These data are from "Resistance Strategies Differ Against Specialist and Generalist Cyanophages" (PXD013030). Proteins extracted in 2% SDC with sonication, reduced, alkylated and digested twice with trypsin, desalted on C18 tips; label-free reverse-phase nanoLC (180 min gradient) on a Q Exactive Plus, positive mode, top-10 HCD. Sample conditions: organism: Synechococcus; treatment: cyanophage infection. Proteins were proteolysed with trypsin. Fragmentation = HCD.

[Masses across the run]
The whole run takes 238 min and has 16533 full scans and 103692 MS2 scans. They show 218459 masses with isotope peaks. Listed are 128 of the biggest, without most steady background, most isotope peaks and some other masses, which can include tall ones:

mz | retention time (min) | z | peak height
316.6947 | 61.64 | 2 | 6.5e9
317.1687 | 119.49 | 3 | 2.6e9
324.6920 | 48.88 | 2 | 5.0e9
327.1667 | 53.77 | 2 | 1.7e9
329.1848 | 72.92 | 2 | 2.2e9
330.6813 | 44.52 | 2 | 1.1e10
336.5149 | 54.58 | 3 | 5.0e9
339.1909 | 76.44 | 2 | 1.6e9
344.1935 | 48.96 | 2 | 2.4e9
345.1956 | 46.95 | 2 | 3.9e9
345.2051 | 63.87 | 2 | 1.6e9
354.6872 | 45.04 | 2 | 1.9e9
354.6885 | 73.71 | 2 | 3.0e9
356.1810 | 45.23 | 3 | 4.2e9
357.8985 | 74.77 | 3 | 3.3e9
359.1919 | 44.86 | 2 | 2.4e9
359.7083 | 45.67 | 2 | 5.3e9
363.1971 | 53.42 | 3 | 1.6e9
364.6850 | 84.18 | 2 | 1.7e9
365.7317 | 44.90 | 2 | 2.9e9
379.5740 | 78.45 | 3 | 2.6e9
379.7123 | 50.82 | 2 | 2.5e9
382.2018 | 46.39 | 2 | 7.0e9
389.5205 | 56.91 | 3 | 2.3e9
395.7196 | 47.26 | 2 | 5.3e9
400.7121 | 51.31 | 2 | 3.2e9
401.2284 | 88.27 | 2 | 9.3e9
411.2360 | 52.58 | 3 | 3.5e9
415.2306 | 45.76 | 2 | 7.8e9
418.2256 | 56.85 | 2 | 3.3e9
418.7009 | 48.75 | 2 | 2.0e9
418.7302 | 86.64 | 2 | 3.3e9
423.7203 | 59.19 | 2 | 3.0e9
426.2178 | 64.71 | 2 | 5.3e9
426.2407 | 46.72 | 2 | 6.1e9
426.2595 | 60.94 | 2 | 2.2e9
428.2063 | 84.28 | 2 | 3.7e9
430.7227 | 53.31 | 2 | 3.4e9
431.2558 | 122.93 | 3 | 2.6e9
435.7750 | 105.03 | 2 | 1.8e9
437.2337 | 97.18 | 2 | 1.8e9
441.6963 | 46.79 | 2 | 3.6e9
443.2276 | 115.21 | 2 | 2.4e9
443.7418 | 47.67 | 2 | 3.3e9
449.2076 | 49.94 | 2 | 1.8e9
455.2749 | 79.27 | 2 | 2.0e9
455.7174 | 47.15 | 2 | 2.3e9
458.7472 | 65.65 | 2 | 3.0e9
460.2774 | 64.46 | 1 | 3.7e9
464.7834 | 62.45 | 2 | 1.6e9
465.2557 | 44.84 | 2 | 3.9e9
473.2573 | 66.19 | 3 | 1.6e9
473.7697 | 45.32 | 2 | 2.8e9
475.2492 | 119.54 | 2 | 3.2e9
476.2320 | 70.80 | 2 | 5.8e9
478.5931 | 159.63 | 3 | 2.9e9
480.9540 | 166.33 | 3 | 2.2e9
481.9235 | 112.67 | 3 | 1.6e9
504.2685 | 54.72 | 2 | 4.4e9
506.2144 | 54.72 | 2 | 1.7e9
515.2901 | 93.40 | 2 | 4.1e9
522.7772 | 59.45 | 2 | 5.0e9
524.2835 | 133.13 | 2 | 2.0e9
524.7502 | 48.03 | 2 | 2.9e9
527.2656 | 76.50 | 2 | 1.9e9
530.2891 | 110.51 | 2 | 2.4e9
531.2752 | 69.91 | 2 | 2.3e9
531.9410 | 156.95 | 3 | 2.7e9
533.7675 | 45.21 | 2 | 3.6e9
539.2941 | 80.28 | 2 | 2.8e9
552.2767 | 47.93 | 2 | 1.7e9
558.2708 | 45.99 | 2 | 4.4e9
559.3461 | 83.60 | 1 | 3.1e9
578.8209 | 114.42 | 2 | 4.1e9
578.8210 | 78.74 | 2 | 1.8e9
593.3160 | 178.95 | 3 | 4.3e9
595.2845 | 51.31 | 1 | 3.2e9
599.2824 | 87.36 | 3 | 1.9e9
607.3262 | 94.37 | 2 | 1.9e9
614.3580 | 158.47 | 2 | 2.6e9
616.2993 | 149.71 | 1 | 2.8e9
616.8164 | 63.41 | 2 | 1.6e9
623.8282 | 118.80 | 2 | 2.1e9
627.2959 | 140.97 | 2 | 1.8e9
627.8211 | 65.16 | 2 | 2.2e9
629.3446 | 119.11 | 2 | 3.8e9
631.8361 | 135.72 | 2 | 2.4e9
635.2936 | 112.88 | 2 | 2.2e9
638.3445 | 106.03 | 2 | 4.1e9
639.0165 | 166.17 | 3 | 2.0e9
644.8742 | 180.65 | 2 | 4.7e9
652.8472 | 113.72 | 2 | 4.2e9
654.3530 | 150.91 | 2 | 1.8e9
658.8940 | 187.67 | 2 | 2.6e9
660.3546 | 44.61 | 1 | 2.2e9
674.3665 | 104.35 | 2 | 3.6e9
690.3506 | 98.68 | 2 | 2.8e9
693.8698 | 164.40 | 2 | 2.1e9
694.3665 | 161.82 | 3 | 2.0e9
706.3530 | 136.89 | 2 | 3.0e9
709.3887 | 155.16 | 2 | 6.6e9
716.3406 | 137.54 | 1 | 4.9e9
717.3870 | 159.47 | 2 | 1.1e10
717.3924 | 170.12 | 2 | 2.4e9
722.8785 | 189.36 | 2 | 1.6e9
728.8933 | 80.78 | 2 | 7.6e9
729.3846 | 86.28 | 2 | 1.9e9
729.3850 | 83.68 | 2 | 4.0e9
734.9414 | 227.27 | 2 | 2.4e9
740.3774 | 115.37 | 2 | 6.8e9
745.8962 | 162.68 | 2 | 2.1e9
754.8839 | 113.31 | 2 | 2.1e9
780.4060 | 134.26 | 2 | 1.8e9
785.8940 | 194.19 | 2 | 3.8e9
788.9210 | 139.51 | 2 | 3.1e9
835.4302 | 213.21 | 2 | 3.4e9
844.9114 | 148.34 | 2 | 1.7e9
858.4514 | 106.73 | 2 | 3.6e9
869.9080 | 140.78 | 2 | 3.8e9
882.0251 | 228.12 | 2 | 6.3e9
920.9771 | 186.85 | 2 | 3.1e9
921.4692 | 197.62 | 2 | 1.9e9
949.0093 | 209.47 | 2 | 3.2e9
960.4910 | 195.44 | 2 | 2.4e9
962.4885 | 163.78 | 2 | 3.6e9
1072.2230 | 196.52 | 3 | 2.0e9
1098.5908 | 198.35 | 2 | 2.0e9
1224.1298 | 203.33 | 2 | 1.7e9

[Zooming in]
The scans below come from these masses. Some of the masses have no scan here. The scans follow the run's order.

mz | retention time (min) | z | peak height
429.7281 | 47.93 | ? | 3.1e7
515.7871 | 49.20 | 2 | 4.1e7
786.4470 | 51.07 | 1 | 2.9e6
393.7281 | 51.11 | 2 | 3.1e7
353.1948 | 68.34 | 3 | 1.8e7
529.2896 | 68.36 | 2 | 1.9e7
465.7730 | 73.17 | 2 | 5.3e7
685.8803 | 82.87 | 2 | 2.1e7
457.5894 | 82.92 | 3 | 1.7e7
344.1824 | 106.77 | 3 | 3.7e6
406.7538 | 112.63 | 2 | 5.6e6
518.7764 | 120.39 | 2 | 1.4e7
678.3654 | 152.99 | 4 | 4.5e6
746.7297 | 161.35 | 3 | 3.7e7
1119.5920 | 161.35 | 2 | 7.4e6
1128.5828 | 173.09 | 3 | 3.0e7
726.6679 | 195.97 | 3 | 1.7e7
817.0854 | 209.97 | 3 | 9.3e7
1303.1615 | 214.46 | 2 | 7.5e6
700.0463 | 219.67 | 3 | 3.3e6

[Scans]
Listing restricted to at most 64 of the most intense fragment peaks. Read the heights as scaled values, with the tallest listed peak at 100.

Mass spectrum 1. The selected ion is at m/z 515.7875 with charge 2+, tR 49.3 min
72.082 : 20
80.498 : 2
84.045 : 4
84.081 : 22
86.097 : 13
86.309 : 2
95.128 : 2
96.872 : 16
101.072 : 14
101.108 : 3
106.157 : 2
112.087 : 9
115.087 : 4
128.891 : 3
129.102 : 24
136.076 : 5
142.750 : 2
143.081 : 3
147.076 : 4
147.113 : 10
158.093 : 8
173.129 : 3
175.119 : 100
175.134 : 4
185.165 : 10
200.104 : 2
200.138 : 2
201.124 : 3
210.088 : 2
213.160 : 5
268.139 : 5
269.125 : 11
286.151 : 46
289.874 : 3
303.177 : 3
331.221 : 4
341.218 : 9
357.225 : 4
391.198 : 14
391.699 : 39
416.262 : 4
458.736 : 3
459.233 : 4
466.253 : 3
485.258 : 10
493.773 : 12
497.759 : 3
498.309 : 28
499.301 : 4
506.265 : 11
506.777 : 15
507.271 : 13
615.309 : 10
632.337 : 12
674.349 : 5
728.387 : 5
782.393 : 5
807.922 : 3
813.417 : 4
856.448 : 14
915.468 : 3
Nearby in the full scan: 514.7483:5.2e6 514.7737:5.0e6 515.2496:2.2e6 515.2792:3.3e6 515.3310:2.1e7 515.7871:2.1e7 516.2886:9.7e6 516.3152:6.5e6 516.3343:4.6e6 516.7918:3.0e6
Proposed peptide: VTREELQR
Confidence in the match: confident, 99%
Runners-up: none in contention
Identified fragments:
72.082,Imm-V
84.045,Imm-E-H2O
86.097,Imm-L/I
101.072,Imm-Q
112.087,Imm-R-NH3
158.093,y1-NH3
173.129,a2
175.119,y1
201.124,b2
286.151,y2-NH3
303.177,y2
357.225,b3
416.262,y3
466.253,y7^2
506.777,precursor-H2O^2
507.271,precursor-NH3^2
615.309,b5
674.349,y5
728.387,b6
813.417,y6-NH3
856.448,b7

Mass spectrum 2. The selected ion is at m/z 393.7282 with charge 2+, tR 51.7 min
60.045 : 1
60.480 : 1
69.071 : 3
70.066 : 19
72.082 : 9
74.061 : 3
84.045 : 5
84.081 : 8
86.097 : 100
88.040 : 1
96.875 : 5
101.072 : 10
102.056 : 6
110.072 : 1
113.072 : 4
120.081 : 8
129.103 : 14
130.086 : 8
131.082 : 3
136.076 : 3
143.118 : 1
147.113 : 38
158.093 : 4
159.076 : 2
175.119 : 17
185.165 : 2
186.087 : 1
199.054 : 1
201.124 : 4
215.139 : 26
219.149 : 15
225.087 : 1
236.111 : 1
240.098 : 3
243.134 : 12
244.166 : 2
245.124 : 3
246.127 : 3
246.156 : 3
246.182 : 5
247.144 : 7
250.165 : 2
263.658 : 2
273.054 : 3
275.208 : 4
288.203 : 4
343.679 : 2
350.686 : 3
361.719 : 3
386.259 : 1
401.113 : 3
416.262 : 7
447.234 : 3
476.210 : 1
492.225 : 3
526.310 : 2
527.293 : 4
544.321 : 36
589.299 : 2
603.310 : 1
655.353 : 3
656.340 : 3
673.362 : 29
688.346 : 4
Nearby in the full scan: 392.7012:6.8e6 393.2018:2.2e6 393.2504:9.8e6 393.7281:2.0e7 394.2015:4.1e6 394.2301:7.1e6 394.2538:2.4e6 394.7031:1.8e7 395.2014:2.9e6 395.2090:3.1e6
Proposed peptide: IEQAGIR
Confidence in the match: confident, 98%
Runners-up: none in contention
Identified fragments:
84.045,Imm-E-H2O
86.097,Imm-L/I
101.072,Imm-Q
102.056,Imm-E
158.093,y1-NH3
175.119,y1
215.139,a2
243.134,b2
288.203,y2
416.262,y4
527.293,y5-NH3
544.321,y5
655.353,y6-H2O
656.340,y6-NH3
673.362,y6

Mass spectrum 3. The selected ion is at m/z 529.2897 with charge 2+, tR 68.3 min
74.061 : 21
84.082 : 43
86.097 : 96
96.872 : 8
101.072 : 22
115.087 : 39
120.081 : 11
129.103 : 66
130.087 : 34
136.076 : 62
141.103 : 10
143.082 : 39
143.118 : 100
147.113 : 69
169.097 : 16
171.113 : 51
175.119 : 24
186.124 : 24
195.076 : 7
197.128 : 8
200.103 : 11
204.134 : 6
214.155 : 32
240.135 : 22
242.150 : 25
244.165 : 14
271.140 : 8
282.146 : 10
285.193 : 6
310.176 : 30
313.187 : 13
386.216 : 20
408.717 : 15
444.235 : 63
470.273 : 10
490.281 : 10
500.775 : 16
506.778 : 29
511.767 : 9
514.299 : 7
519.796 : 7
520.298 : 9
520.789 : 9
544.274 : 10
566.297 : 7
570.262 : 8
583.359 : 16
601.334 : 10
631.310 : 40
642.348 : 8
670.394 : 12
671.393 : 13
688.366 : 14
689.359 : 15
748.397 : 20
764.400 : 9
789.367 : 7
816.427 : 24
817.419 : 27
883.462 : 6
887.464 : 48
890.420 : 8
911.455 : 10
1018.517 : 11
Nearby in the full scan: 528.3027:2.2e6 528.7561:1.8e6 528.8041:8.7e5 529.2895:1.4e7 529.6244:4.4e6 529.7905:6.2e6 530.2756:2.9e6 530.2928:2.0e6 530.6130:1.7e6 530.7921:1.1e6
Proposed peptide: GLAK(+57.02)SSFYK
Confidence in the match: fairly confident, 90%
Runners-up: none in contention
Identified fragments:
84.082,Imm-K-NH3
86.097,Imm-L/I
120.081,Imm-F
129.103,y1-H2O
130.087,y1-NH3
136.076,Imm-Y
143.118,a2
147.113,y1
171.113,b2
214.155,a3
242.150,b3
310.176,y2
408.717,y6^2
444.235,y7^2
500.775,y8^2
514.299,b5
544.274,y4
601.334,b6
631.310,y5
748.397,b7
816.427,y6
887.464,y7
911.455,b8

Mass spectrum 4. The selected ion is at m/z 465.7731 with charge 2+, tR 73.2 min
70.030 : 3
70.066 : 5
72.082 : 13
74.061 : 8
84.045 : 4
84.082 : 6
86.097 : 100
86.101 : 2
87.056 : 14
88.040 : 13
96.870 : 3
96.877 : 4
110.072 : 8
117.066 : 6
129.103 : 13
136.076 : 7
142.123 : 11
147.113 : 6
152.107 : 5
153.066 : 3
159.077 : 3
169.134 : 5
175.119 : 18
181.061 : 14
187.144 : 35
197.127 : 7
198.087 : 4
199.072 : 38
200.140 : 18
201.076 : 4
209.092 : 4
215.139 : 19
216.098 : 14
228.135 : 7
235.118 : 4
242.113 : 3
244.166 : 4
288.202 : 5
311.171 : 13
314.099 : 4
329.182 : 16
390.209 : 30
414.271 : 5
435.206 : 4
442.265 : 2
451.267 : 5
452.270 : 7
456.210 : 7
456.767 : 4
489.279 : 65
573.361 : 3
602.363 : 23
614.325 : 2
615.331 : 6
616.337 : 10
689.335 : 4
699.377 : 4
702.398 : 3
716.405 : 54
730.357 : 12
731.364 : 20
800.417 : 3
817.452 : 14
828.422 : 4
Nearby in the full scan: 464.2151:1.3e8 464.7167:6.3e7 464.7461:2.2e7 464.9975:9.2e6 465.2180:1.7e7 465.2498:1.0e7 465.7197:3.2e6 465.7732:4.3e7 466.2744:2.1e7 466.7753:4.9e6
Proposed peptide: LTNIVSQR
Confidence in the match: confident, 99%
Runners-up: none in contention
Identified fragments:
72.082,Imm-V
74.061,Imm-T
84.045,Imm-Q-NH3
86.097,Imm-L/I
87.056,Imm-N
175.119,y1
187.144,a2
197.127,b2-H2O
198.087,internal TN-H2O
200.140,internal NI-CO
215.139,b2
216.098,internal TN
228.135,internal NI
311.171,b3-H2O
329.182,b3
390.209,y3
414.271,a4
442.265,b4
456.767,precursor-H2O^2
489.279,y4
602.363,y5
699.377,y6-NH3
716.405,y6
817.452,y7

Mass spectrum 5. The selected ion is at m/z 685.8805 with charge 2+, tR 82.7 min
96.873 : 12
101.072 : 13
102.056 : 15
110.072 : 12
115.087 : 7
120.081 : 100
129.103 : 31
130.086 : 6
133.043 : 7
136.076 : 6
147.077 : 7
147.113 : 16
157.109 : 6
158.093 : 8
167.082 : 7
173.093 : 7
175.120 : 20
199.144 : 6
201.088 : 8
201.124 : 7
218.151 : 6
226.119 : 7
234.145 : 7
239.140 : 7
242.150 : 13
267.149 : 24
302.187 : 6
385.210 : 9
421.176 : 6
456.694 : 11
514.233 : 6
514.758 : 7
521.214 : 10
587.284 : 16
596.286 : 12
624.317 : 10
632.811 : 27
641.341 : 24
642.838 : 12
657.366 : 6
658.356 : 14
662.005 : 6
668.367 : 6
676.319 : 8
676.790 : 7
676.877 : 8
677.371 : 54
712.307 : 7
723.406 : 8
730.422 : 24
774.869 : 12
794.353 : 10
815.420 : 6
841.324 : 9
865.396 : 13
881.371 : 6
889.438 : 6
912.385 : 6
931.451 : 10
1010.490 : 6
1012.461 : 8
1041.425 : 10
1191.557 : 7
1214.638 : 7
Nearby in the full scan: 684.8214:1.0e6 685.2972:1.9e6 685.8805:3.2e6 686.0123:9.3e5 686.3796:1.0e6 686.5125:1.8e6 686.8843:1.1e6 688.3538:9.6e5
Proposed peptide: RLQQDSIQLGGR
Confidence in the match: fairly confident, 90%
Runners-up: none in contention
Identified fragments:
101.072,Imm-Q
157.109,y1-H2O
158.093,y1-NH3
175.120,y1
624.317,b5-NH3
641.341,b5
676.877,precursor-H2O^2
677.371,precursor-NH3^2
730.422,y7
1214.638,y11

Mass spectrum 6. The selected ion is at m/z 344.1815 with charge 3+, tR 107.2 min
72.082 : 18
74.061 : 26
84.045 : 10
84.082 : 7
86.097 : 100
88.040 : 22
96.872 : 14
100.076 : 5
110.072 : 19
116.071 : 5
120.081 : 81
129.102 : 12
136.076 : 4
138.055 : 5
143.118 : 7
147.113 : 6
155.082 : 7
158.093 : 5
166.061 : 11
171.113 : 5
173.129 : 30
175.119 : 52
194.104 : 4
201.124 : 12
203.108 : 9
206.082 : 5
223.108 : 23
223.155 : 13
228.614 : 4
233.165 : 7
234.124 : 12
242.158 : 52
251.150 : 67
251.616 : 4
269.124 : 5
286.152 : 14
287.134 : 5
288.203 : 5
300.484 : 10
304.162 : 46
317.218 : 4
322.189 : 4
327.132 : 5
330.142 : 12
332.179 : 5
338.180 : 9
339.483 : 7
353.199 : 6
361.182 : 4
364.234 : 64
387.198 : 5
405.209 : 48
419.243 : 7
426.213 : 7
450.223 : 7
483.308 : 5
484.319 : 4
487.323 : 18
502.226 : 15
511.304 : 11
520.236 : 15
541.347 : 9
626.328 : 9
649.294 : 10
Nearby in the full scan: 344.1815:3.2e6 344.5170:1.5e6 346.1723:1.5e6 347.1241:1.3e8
Proposed peptide: LHLFDTER
Confidence in the match: confident, 99%
Runners-up: none in contention
Identified fragments:
74.061,Imm-T
84.045,Imm-E-H2O
86.097,Imm-L/I
88.040,Imm-D
110.072,Imm-H
120.081,Imm-F
158.093,y1-NH3
175.119,y1
194.104,y3-H2O^2
203.108,y3^2
223.108,y5^3
223.155,a2
251.150,b2
251.616,y4-H2O^2
286.152,y2-H2O
287.134,y2-NH3
304.162,y2
338.180,precursor-H2O^3
364.234,b3
387.198,y3-H2O
405.209,y3
450.223,y7-H2O^2
483.308,a4
502.226,y4-H2O
511.304,b4
520.236,y4
626.328,b5
649.294,y5-H2O

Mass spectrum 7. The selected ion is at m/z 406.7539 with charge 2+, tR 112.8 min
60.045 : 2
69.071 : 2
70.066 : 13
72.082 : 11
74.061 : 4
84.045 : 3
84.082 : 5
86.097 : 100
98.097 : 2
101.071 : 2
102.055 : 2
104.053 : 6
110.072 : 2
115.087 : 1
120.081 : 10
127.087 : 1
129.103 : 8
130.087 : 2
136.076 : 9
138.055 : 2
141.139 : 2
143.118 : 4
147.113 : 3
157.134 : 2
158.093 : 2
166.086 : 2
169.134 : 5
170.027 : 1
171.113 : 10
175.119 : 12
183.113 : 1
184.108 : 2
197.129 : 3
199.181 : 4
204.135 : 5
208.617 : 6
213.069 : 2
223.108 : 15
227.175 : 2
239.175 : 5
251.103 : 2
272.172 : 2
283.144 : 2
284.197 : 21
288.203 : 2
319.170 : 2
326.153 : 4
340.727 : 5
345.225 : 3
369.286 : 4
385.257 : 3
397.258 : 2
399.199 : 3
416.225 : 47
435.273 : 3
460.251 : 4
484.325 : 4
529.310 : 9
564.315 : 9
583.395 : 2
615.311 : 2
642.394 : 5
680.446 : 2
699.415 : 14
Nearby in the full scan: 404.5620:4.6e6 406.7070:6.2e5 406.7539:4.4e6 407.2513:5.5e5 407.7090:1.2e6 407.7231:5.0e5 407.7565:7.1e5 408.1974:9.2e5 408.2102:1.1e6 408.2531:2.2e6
Proposed peptide: IGLLPGSR
Confidence in the match: confident, 99%
Runners-up: none in contention
Identified fragments:
60.045,Imm-S
70.066,Imm-P
86.097,Imm-L/I
143.118,a2
158.093,y1-NH3
171.113,b2
175.119,y1
199.181,internal LL-CO
208.617,y4^2
227.175,internal LL
284.197,b3
319.170,y3
399.199,y4-NH3
416.225,y4
529.310,y5
642.394,y6
699.415,y7

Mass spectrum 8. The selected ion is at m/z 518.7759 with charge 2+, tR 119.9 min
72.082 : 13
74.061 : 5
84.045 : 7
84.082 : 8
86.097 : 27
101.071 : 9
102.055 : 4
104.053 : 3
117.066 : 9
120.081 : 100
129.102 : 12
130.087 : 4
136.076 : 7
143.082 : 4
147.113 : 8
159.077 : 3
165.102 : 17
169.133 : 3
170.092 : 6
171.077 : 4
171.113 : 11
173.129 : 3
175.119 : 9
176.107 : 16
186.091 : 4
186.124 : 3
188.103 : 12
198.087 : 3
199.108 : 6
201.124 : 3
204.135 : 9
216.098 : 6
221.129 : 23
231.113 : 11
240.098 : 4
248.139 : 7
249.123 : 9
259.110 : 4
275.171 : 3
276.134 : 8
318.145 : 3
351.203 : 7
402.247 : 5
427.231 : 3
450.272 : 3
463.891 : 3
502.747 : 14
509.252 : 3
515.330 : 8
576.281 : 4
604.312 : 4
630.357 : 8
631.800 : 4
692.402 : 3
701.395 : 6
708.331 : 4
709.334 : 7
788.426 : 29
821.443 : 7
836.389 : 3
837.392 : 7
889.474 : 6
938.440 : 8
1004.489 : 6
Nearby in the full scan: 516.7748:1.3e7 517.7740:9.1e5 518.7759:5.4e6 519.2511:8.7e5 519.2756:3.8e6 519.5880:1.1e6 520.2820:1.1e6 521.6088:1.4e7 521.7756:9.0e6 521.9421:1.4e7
Proposed peptide: FTSADILNR
Confidence in the match: confident, 99%
Runners-up: none in contention
Identified fragments:
74.061,Imm-T
86.097,Imm-L/I
120.081,Imm-F
159.077,internal SA
175.119,y1
221.129,a2
231.113,b2-H2O
249.123,b2
318.145,b3-H2O
351.203,y6^2
402.247,y3
515.330,y4
630.357,y5
701.395,y6
788.426,y7
889.474,y8

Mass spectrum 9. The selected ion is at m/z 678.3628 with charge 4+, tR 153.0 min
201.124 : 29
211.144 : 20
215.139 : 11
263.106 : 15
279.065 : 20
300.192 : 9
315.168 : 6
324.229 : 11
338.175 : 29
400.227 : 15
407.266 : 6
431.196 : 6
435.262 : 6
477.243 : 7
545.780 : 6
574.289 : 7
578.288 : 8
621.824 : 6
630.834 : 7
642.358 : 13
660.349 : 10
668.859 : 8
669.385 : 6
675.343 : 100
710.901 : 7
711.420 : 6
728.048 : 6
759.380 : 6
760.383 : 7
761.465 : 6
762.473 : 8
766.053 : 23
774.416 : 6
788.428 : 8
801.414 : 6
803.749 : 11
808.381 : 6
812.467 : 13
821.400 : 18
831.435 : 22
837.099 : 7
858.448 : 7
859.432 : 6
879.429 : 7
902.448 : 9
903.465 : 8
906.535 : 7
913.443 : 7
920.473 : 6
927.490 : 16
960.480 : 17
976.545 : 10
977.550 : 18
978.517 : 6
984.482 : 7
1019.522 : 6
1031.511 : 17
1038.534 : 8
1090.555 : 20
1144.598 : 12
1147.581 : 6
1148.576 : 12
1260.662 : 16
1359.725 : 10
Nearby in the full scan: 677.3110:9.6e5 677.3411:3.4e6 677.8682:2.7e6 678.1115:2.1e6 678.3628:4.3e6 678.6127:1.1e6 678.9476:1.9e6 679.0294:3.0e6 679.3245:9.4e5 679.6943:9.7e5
Proposed peptide: TVVLN(+0.98)GGDGLHSHPSQGLLDLHTLAR isolated at M+2
Confidence in the match: doubtful, 35%
Runners-up: other [leaning, 65%]
Identified fragments:
201.124,b2
300.192,b3
710.901,y13^2
766.053,y22^3
803.749,y23^3
927.490,b10
1148.576,y22^2

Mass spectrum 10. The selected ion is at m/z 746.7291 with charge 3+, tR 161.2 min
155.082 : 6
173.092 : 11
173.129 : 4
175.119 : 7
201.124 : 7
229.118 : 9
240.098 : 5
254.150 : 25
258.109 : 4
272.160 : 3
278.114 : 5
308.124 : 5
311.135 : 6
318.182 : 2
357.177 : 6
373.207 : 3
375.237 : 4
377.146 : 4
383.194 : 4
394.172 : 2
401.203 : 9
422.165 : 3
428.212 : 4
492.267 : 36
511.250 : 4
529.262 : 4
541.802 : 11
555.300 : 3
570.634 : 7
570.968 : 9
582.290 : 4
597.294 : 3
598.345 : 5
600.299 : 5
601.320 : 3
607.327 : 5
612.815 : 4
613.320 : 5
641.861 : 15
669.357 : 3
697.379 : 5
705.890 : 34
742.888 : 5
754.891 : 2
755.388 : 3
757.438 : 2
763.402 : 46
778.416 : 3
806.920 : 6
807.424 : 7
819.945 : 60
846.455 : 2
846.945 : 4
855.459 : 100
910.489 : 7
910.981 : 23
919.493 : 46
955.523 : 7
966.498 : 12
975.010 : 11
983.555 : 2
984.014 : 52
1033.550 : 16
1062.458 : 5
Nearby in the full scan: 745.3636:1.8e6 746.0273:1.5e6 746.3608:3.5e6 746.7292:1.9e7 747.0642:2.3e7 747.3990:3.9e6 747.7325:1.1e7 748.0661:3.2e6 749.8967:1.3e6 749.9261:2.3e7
Proposed peptide: ATVEQALDQSLVPERPESLR
Confidence in the match: confident, 99%
Runners-up: none in contention
Identified fragments:
155.082,b2-H2O
173.092,b2
173.129,internal TV-CO
175.119,y1
201.124,internal TV
229.118,internal VE
240.098,internal EQ-H2O
254.150,b3-H2O
258.109,internal EQ
272.160,b3
357.177,internal VEQ
373.207,a4
375.237,y3
383.194,b4-H2O
401.203,b4
428.212,internal VEQA
492.267,y8^2
511.250,b5-H2O
529.262,b5
541.802,y9^2
582.290,b6-H2O
598.345,y10^2
600.299,b6
641.861,y11^2
697.379,y12-NH3^2
705.890,y12^2
754.891,y13-NH3^2
755.388,y13-NH3^2 isotope
757.438,y6
763.402,y13^2
819.945,y14^2
846.455,y15-H2O^2
846.945,y15-NH3^2
855.459,y15^2
910.489,y16-H2O^2
910.981,y16-NH3^2
919.493,y16^2
966.498,y8-NH3
975.010,y17-H2O^2
984.014,y17^2
1033.550,y18^2

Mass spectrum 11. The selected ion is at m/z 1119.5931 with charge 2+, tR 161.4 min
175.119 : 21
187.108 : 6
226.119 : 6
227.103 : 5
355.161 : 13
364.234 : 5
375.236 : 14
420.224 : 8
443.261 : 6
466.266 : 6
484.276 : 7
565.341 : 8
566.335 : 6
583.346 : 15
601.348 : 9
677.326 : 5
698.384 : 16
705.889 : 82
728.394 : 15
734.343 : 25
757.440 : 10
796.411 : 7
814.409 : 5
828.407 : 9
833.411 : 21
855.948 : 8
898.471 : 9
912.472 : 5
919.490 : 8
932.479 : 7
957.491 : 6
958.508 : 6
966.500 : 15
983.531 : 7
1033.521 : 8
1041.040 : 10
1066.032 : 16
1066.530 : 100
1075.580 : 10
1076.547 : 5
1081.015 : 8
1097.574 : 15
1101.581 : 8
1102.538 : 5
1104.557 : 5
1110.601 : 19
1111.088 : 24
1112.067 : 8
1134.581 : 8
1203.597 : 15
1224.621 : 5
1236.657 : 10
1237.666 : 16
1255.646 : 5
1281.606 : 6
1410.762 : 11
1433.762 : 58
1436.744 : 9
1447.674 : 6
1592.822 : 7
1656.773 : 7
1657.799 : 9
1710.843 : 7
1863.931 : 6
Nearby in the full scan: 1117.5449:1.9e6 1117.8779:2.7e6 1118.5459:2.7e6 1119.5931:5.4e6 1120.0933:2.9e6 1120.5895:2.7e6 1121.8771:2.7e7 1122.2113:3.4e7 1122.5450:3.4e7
Same neutral mass as scan 10, in a different charge state and at about the same time. Shared peaks include scan 10's y1, y3, y6, y12^2 and y16^2.
Proposed peptide: ATVEQALDQSLVPERPESLR
Confidence in the match: fairly confident, 90%
Runners-up: none in contention
Identified fragments:
175.119,y1
375.236,y3
705.889,y12^2
757.440,y6
828.407,b8
919.490,y16^2
932.479,b17^2
966.500,y8-NH3
983.531,y8
1110.601,precursor-H2O^2
1111.088,precursor-NH3^2
1237.666,b12-H2O
1255.646,b12
1410.762,y12
1863.931,b17

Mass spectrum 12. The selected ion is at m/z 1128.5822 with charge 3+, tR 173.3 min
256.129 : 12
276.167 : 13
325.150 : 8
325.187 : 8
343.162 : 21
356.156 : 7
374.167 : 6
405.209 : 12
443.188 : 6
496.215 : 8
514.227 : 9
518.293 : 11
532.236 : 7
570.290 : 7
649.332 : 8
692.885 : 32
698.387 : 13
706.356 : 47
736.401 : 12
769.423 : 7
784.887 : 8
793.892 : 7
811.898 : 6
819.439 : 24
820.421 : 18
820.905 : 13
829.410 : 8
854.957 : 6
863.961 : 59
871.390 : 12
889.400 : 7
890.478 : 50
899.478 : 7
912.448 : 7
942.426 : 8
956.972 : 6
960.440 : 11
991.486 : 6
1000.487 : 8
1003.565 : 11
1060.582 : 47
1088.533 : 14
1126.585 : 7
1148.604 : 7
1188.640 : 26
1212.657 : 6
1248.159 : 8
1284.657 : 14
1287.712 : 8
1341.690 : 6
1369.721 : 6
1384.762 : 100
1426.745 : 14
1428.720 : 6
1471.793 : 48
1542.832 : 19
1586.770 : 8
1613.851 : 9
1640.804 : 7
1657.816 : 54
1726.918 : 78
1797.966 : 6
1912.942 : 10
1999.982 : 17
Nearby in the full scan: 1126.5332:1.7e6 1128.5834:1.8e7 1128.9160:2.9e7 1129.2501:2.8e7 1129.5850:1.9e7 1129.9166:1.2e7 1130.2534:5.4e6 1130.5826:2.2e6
Proposed peptide: SAASGSAGGGSVAKPVSNTAP(+15.99)AASPVQGIALGMIETR
Confidence in the match: confident, 99%
Runners-up: none in contention
Identified fragments:
256.129,internal AP(+15.99)A
276.167,y2
325.187,internal PVQ
343.162,internal P(+15.99)AAS
356.156,b5-H2O
374.167,b5
405.209,y3
443.188,b6-H2O
514.227,b7-H2O
518.293,y4
532.236,b7
570.290,internal PVSNTA
649.332,y5
692.885,y13^2
706.356,y6
736.401,y14^2
784.887,b19-H2O^2
793.892,b19^2
819.439,y7
820.905,b20-NH3^2
829.410,b20^2
854.957,y17-H2O^2
863.961,y17^2
871.390,b12-H2O
889.400,b12
890.478,y8
899.478,y18^2
912.448,b22-H2O^2
942.426,b13-H2O
956.972,b23^2
960.440,b13
991.486,b24-H2O^2
1000.487,b24^2
1003.565,y9
1060.582,y10
1088.533,b14
1148.604,y23^2
1188.640,y11
1212.657,y24^2
1248.159,y25^2
1284.657,b16
1287.712,y12
1369.721,y28^2
1384.762,y13
1426.745,y30^2
1471.793,y14
1542.832,y15
1586.770,b19
1657.816,b20
1726.918,y17
1797.966,y18
1912.942,b23
1999.982,b24

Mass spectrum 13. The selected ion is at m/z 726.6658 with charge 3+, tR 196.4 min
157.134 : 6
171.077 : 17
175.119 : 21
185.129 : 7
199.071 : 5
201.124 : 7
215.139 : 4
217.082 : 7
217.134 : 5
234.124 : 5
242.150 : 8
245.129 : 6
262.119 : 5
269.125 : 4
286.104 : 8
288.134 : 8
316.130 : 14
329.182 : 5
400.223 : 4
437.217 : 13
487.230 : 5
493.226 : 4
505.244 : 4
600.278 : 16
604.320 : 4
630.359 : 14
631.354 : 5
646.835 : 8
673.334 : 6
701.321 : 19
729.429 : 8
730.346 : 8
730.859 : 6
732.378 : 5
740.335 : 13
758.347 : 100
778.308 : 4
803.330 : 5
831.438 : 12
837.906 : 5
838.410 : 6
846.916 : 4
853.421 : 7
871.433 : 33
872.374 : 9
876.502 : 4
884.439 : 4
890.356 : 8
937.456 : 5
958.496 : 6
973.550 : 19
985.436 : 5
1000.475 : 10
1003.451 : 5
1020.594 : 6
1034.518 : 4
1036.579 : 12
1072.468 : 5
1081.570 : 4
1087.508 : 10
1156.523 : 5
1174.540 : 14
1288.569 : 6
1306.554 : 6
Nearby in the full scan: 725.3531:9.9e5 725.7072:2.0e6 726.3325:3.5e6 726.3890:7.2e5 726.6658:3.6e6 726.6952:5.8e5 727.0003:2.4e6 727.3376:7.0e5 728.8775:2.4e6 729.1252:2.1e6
Proposed peptide: no confident match
Seems to contain ions of: AGISAGDC(+57.02)ASLSSEIGTYFDR, 3+, precursor 726.33. Ions: y1 175.119, b3 242.150, b4 329.182, y3 437.217, y4 600.278, y5 701.321, y6 758.347, b9 803.330, y7 871.433, y8 1000.475, b11 1003.451, y9 1087.508, y10 1174.540, b14 1306.554

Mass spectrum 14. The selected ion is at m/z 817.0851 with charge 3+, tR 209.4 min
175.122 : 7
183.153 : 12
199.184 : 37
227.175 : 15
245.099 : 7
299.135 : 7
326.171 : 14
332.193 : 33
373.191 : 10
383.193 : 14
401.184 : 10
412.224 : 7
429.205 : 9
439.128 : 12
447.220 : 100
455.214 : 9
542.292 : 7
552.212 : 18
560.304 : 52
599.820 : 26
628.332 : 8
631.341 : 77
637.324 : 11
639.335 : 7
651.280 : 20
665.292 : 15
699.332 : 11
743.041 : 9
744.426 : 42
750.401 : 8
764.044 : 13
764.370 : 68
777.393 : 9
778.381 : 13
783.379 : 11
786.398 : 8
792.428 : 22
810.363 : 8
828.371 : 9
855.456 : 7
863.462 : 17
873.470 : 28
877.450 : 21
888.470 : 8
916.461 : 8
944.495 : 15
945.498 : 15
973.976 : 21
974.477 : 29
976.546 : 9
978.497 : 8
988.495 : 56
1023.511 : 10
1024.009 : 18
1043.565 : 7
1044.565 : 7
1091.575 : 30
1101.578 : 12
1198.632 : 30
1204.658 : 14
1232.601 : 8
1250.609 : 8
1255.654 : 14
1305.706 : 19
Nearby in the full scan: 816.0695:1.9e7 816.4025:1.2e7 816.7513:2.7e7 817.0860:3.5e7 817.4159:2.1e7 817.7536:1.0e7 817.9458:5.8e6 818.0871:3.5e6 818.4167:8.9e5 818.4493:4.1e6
Proposed peptide: not identified

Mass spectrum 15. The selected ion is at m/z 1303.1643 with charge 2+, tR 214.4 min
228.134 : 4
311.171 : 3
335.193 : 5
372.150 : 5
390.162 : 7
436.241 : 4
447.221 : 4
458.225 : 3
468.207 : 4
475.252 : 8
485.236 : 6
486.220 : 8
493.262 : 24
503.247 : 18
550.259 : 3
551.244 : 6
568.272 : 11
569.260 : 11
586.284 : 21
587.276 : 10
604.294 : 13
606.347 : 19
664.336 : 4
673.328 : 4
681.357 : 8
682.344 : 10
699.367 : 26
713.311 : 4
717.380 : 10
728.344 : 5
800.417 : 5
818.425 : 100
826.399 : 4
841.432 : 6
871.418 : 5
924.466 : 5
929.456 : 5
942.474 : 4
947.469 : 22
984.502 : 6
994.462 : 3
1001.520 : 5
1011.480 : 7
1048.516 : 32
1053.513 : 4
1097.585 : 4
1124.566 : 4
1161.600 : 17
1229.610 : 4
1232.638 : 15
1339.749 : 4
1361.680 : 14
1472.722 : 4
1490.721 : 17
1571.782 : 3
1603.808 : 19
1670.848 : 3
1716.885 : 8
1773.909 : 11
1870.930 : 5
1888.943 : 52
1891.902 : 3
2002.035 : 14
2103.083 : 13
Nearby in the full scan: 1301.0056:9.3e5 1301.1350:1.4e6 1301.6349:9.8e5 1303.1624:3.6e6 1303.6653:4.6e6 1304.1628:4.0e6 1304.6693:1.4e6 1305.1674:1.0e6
Proposed peptide: SSTNLTIN(+0.98)GLLEEALTEPDIGTTSK
Confidence in the match: confident, 99%
Runners-up: none in contention
Identified fragments:
228.134,internal NL
335.193,y3
372.150,b4-H2O
390.162,b4
436.241,y4
475.252,y5-H2O
485.236,b5-H2O
486.220,b5-NH3
493.262,y5
503.247,b5
586.284,b6-H2O
604.294,b6
606.347,y6
699.367,b7-H2O
717.380,b7
800.417,y8-H2O
818.425,y8
871.418,b9-H2O
929.456,y9-H2O
947.469,y9
984.502,b10-H2O
1001.520,y19^2
1048.516,y10
1097.585,b11-H2O
1161.600,y11
1232.638,y12
1361.680,y13
1472.722,y14-H2O
1490.721,y14
1603.808,y15
1716.885,y16
1773.909,y17
1870.930,y18-H2O
1888.943,y18
2002.035,y19
2103.083,y20

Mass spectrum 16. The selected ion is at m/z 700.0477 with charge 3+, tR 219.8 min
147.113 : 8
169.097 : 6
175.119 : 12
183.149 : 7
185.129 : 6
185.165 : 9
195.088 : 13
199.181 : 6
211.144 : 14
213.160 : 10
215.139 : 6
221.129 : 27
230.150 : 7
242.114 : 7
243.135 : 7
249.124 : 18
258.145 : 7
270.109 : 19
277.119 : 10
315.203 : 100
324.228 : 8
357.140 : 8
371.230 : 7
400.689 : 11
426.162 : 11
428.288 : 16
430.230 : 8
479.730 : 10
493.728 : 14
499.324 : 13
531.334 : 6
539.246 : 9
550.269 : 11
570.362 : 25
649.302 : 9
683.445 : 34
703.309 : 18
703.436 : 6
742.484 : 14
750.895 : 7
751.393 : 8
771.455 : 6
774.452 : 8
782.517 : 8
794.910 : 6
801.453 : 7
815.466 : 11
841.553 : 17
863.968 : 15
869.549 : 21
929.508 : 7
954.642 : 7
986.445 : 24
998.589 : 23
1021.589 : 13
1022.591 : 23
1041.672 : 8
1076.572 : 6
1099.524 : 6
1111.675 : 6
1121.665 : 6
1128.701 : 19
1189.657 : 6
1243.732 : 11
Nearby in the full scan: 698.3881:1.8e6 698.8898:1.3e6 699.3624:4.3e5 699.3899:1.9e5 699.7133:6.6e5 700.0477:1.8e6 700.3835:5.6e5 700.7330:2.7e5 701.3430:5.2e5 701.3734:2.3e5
Proposed peptide: GHPAPADGPWLESVLAALPAK isolated at M+1
Confidence in the match: confident, 99%
Runners-up: none in contention
Identified fragments:
147.113,y1
169.097,internal PA
183.149,internal LP-CO
185.129,internal LA
185.165,internal VL-CO
195.088,b2
211.144,internal LP
213.160,internal VL
215.139,internal LE-CO
243.135,internal LE
270.109,internal DGP
315.203,y3
371.230,internal SVLA
400.689,b9^2
428.288,y4
493.728,b10^2
499.324,y5
550.269,b11^2
570.362,y6
649.302,b13-H2O^2
683.445,y7
782.517,y8
869.549,y9
986.445,b10
998.589,y10
1099.524,b11
1111.675,y11

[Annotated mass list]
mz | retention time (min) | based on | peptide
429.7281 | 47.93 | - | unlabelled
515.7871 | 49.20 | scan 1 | VTREELQR
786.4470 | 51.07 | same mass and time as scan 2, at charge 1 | IEQAGIR
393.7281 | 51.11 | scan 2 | IEQAGIR
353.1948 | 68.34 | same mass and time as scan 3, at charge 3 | GLAK(+57.02)SSFYK
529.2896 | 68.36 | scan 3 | GLAK(+57.02)SSFYK
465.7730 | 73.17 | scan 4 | LTNIVSQR
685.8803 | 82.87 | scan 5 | RLQQDSIQLGGR
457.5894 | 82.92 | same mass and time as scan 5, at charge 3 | RLQQDSIQLGGR
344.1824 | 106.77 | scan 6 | LHLFDTER
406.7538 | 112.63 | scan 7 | IGLLPGSR
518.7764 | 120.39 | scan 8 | FTSADILNR
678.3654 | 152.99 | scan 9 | TVVLN(+0.98)GGDGLHSHPSQGLLDLHTLAR isolated at M+2 (only a guess)
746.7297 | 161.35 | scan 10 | ATVEQALDQSLVPERPESLR
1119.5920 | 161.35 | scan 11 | ATVEQALDQSLVPERPESLR
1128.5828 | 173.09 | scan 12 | SAASGSAGGGSVAKPVSNTAP(+15.99)AASPVQGIALGMIETR
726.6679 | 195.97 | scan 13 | unlabelled
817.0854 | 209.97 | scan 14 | unlabelled
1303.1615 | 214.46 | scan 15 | SSTNLTIN(+0.98)GLLEEALTEPDIGTTSK
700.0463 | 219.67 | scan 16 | GHPAPADGPWLESVLAALPAK isolated at M+1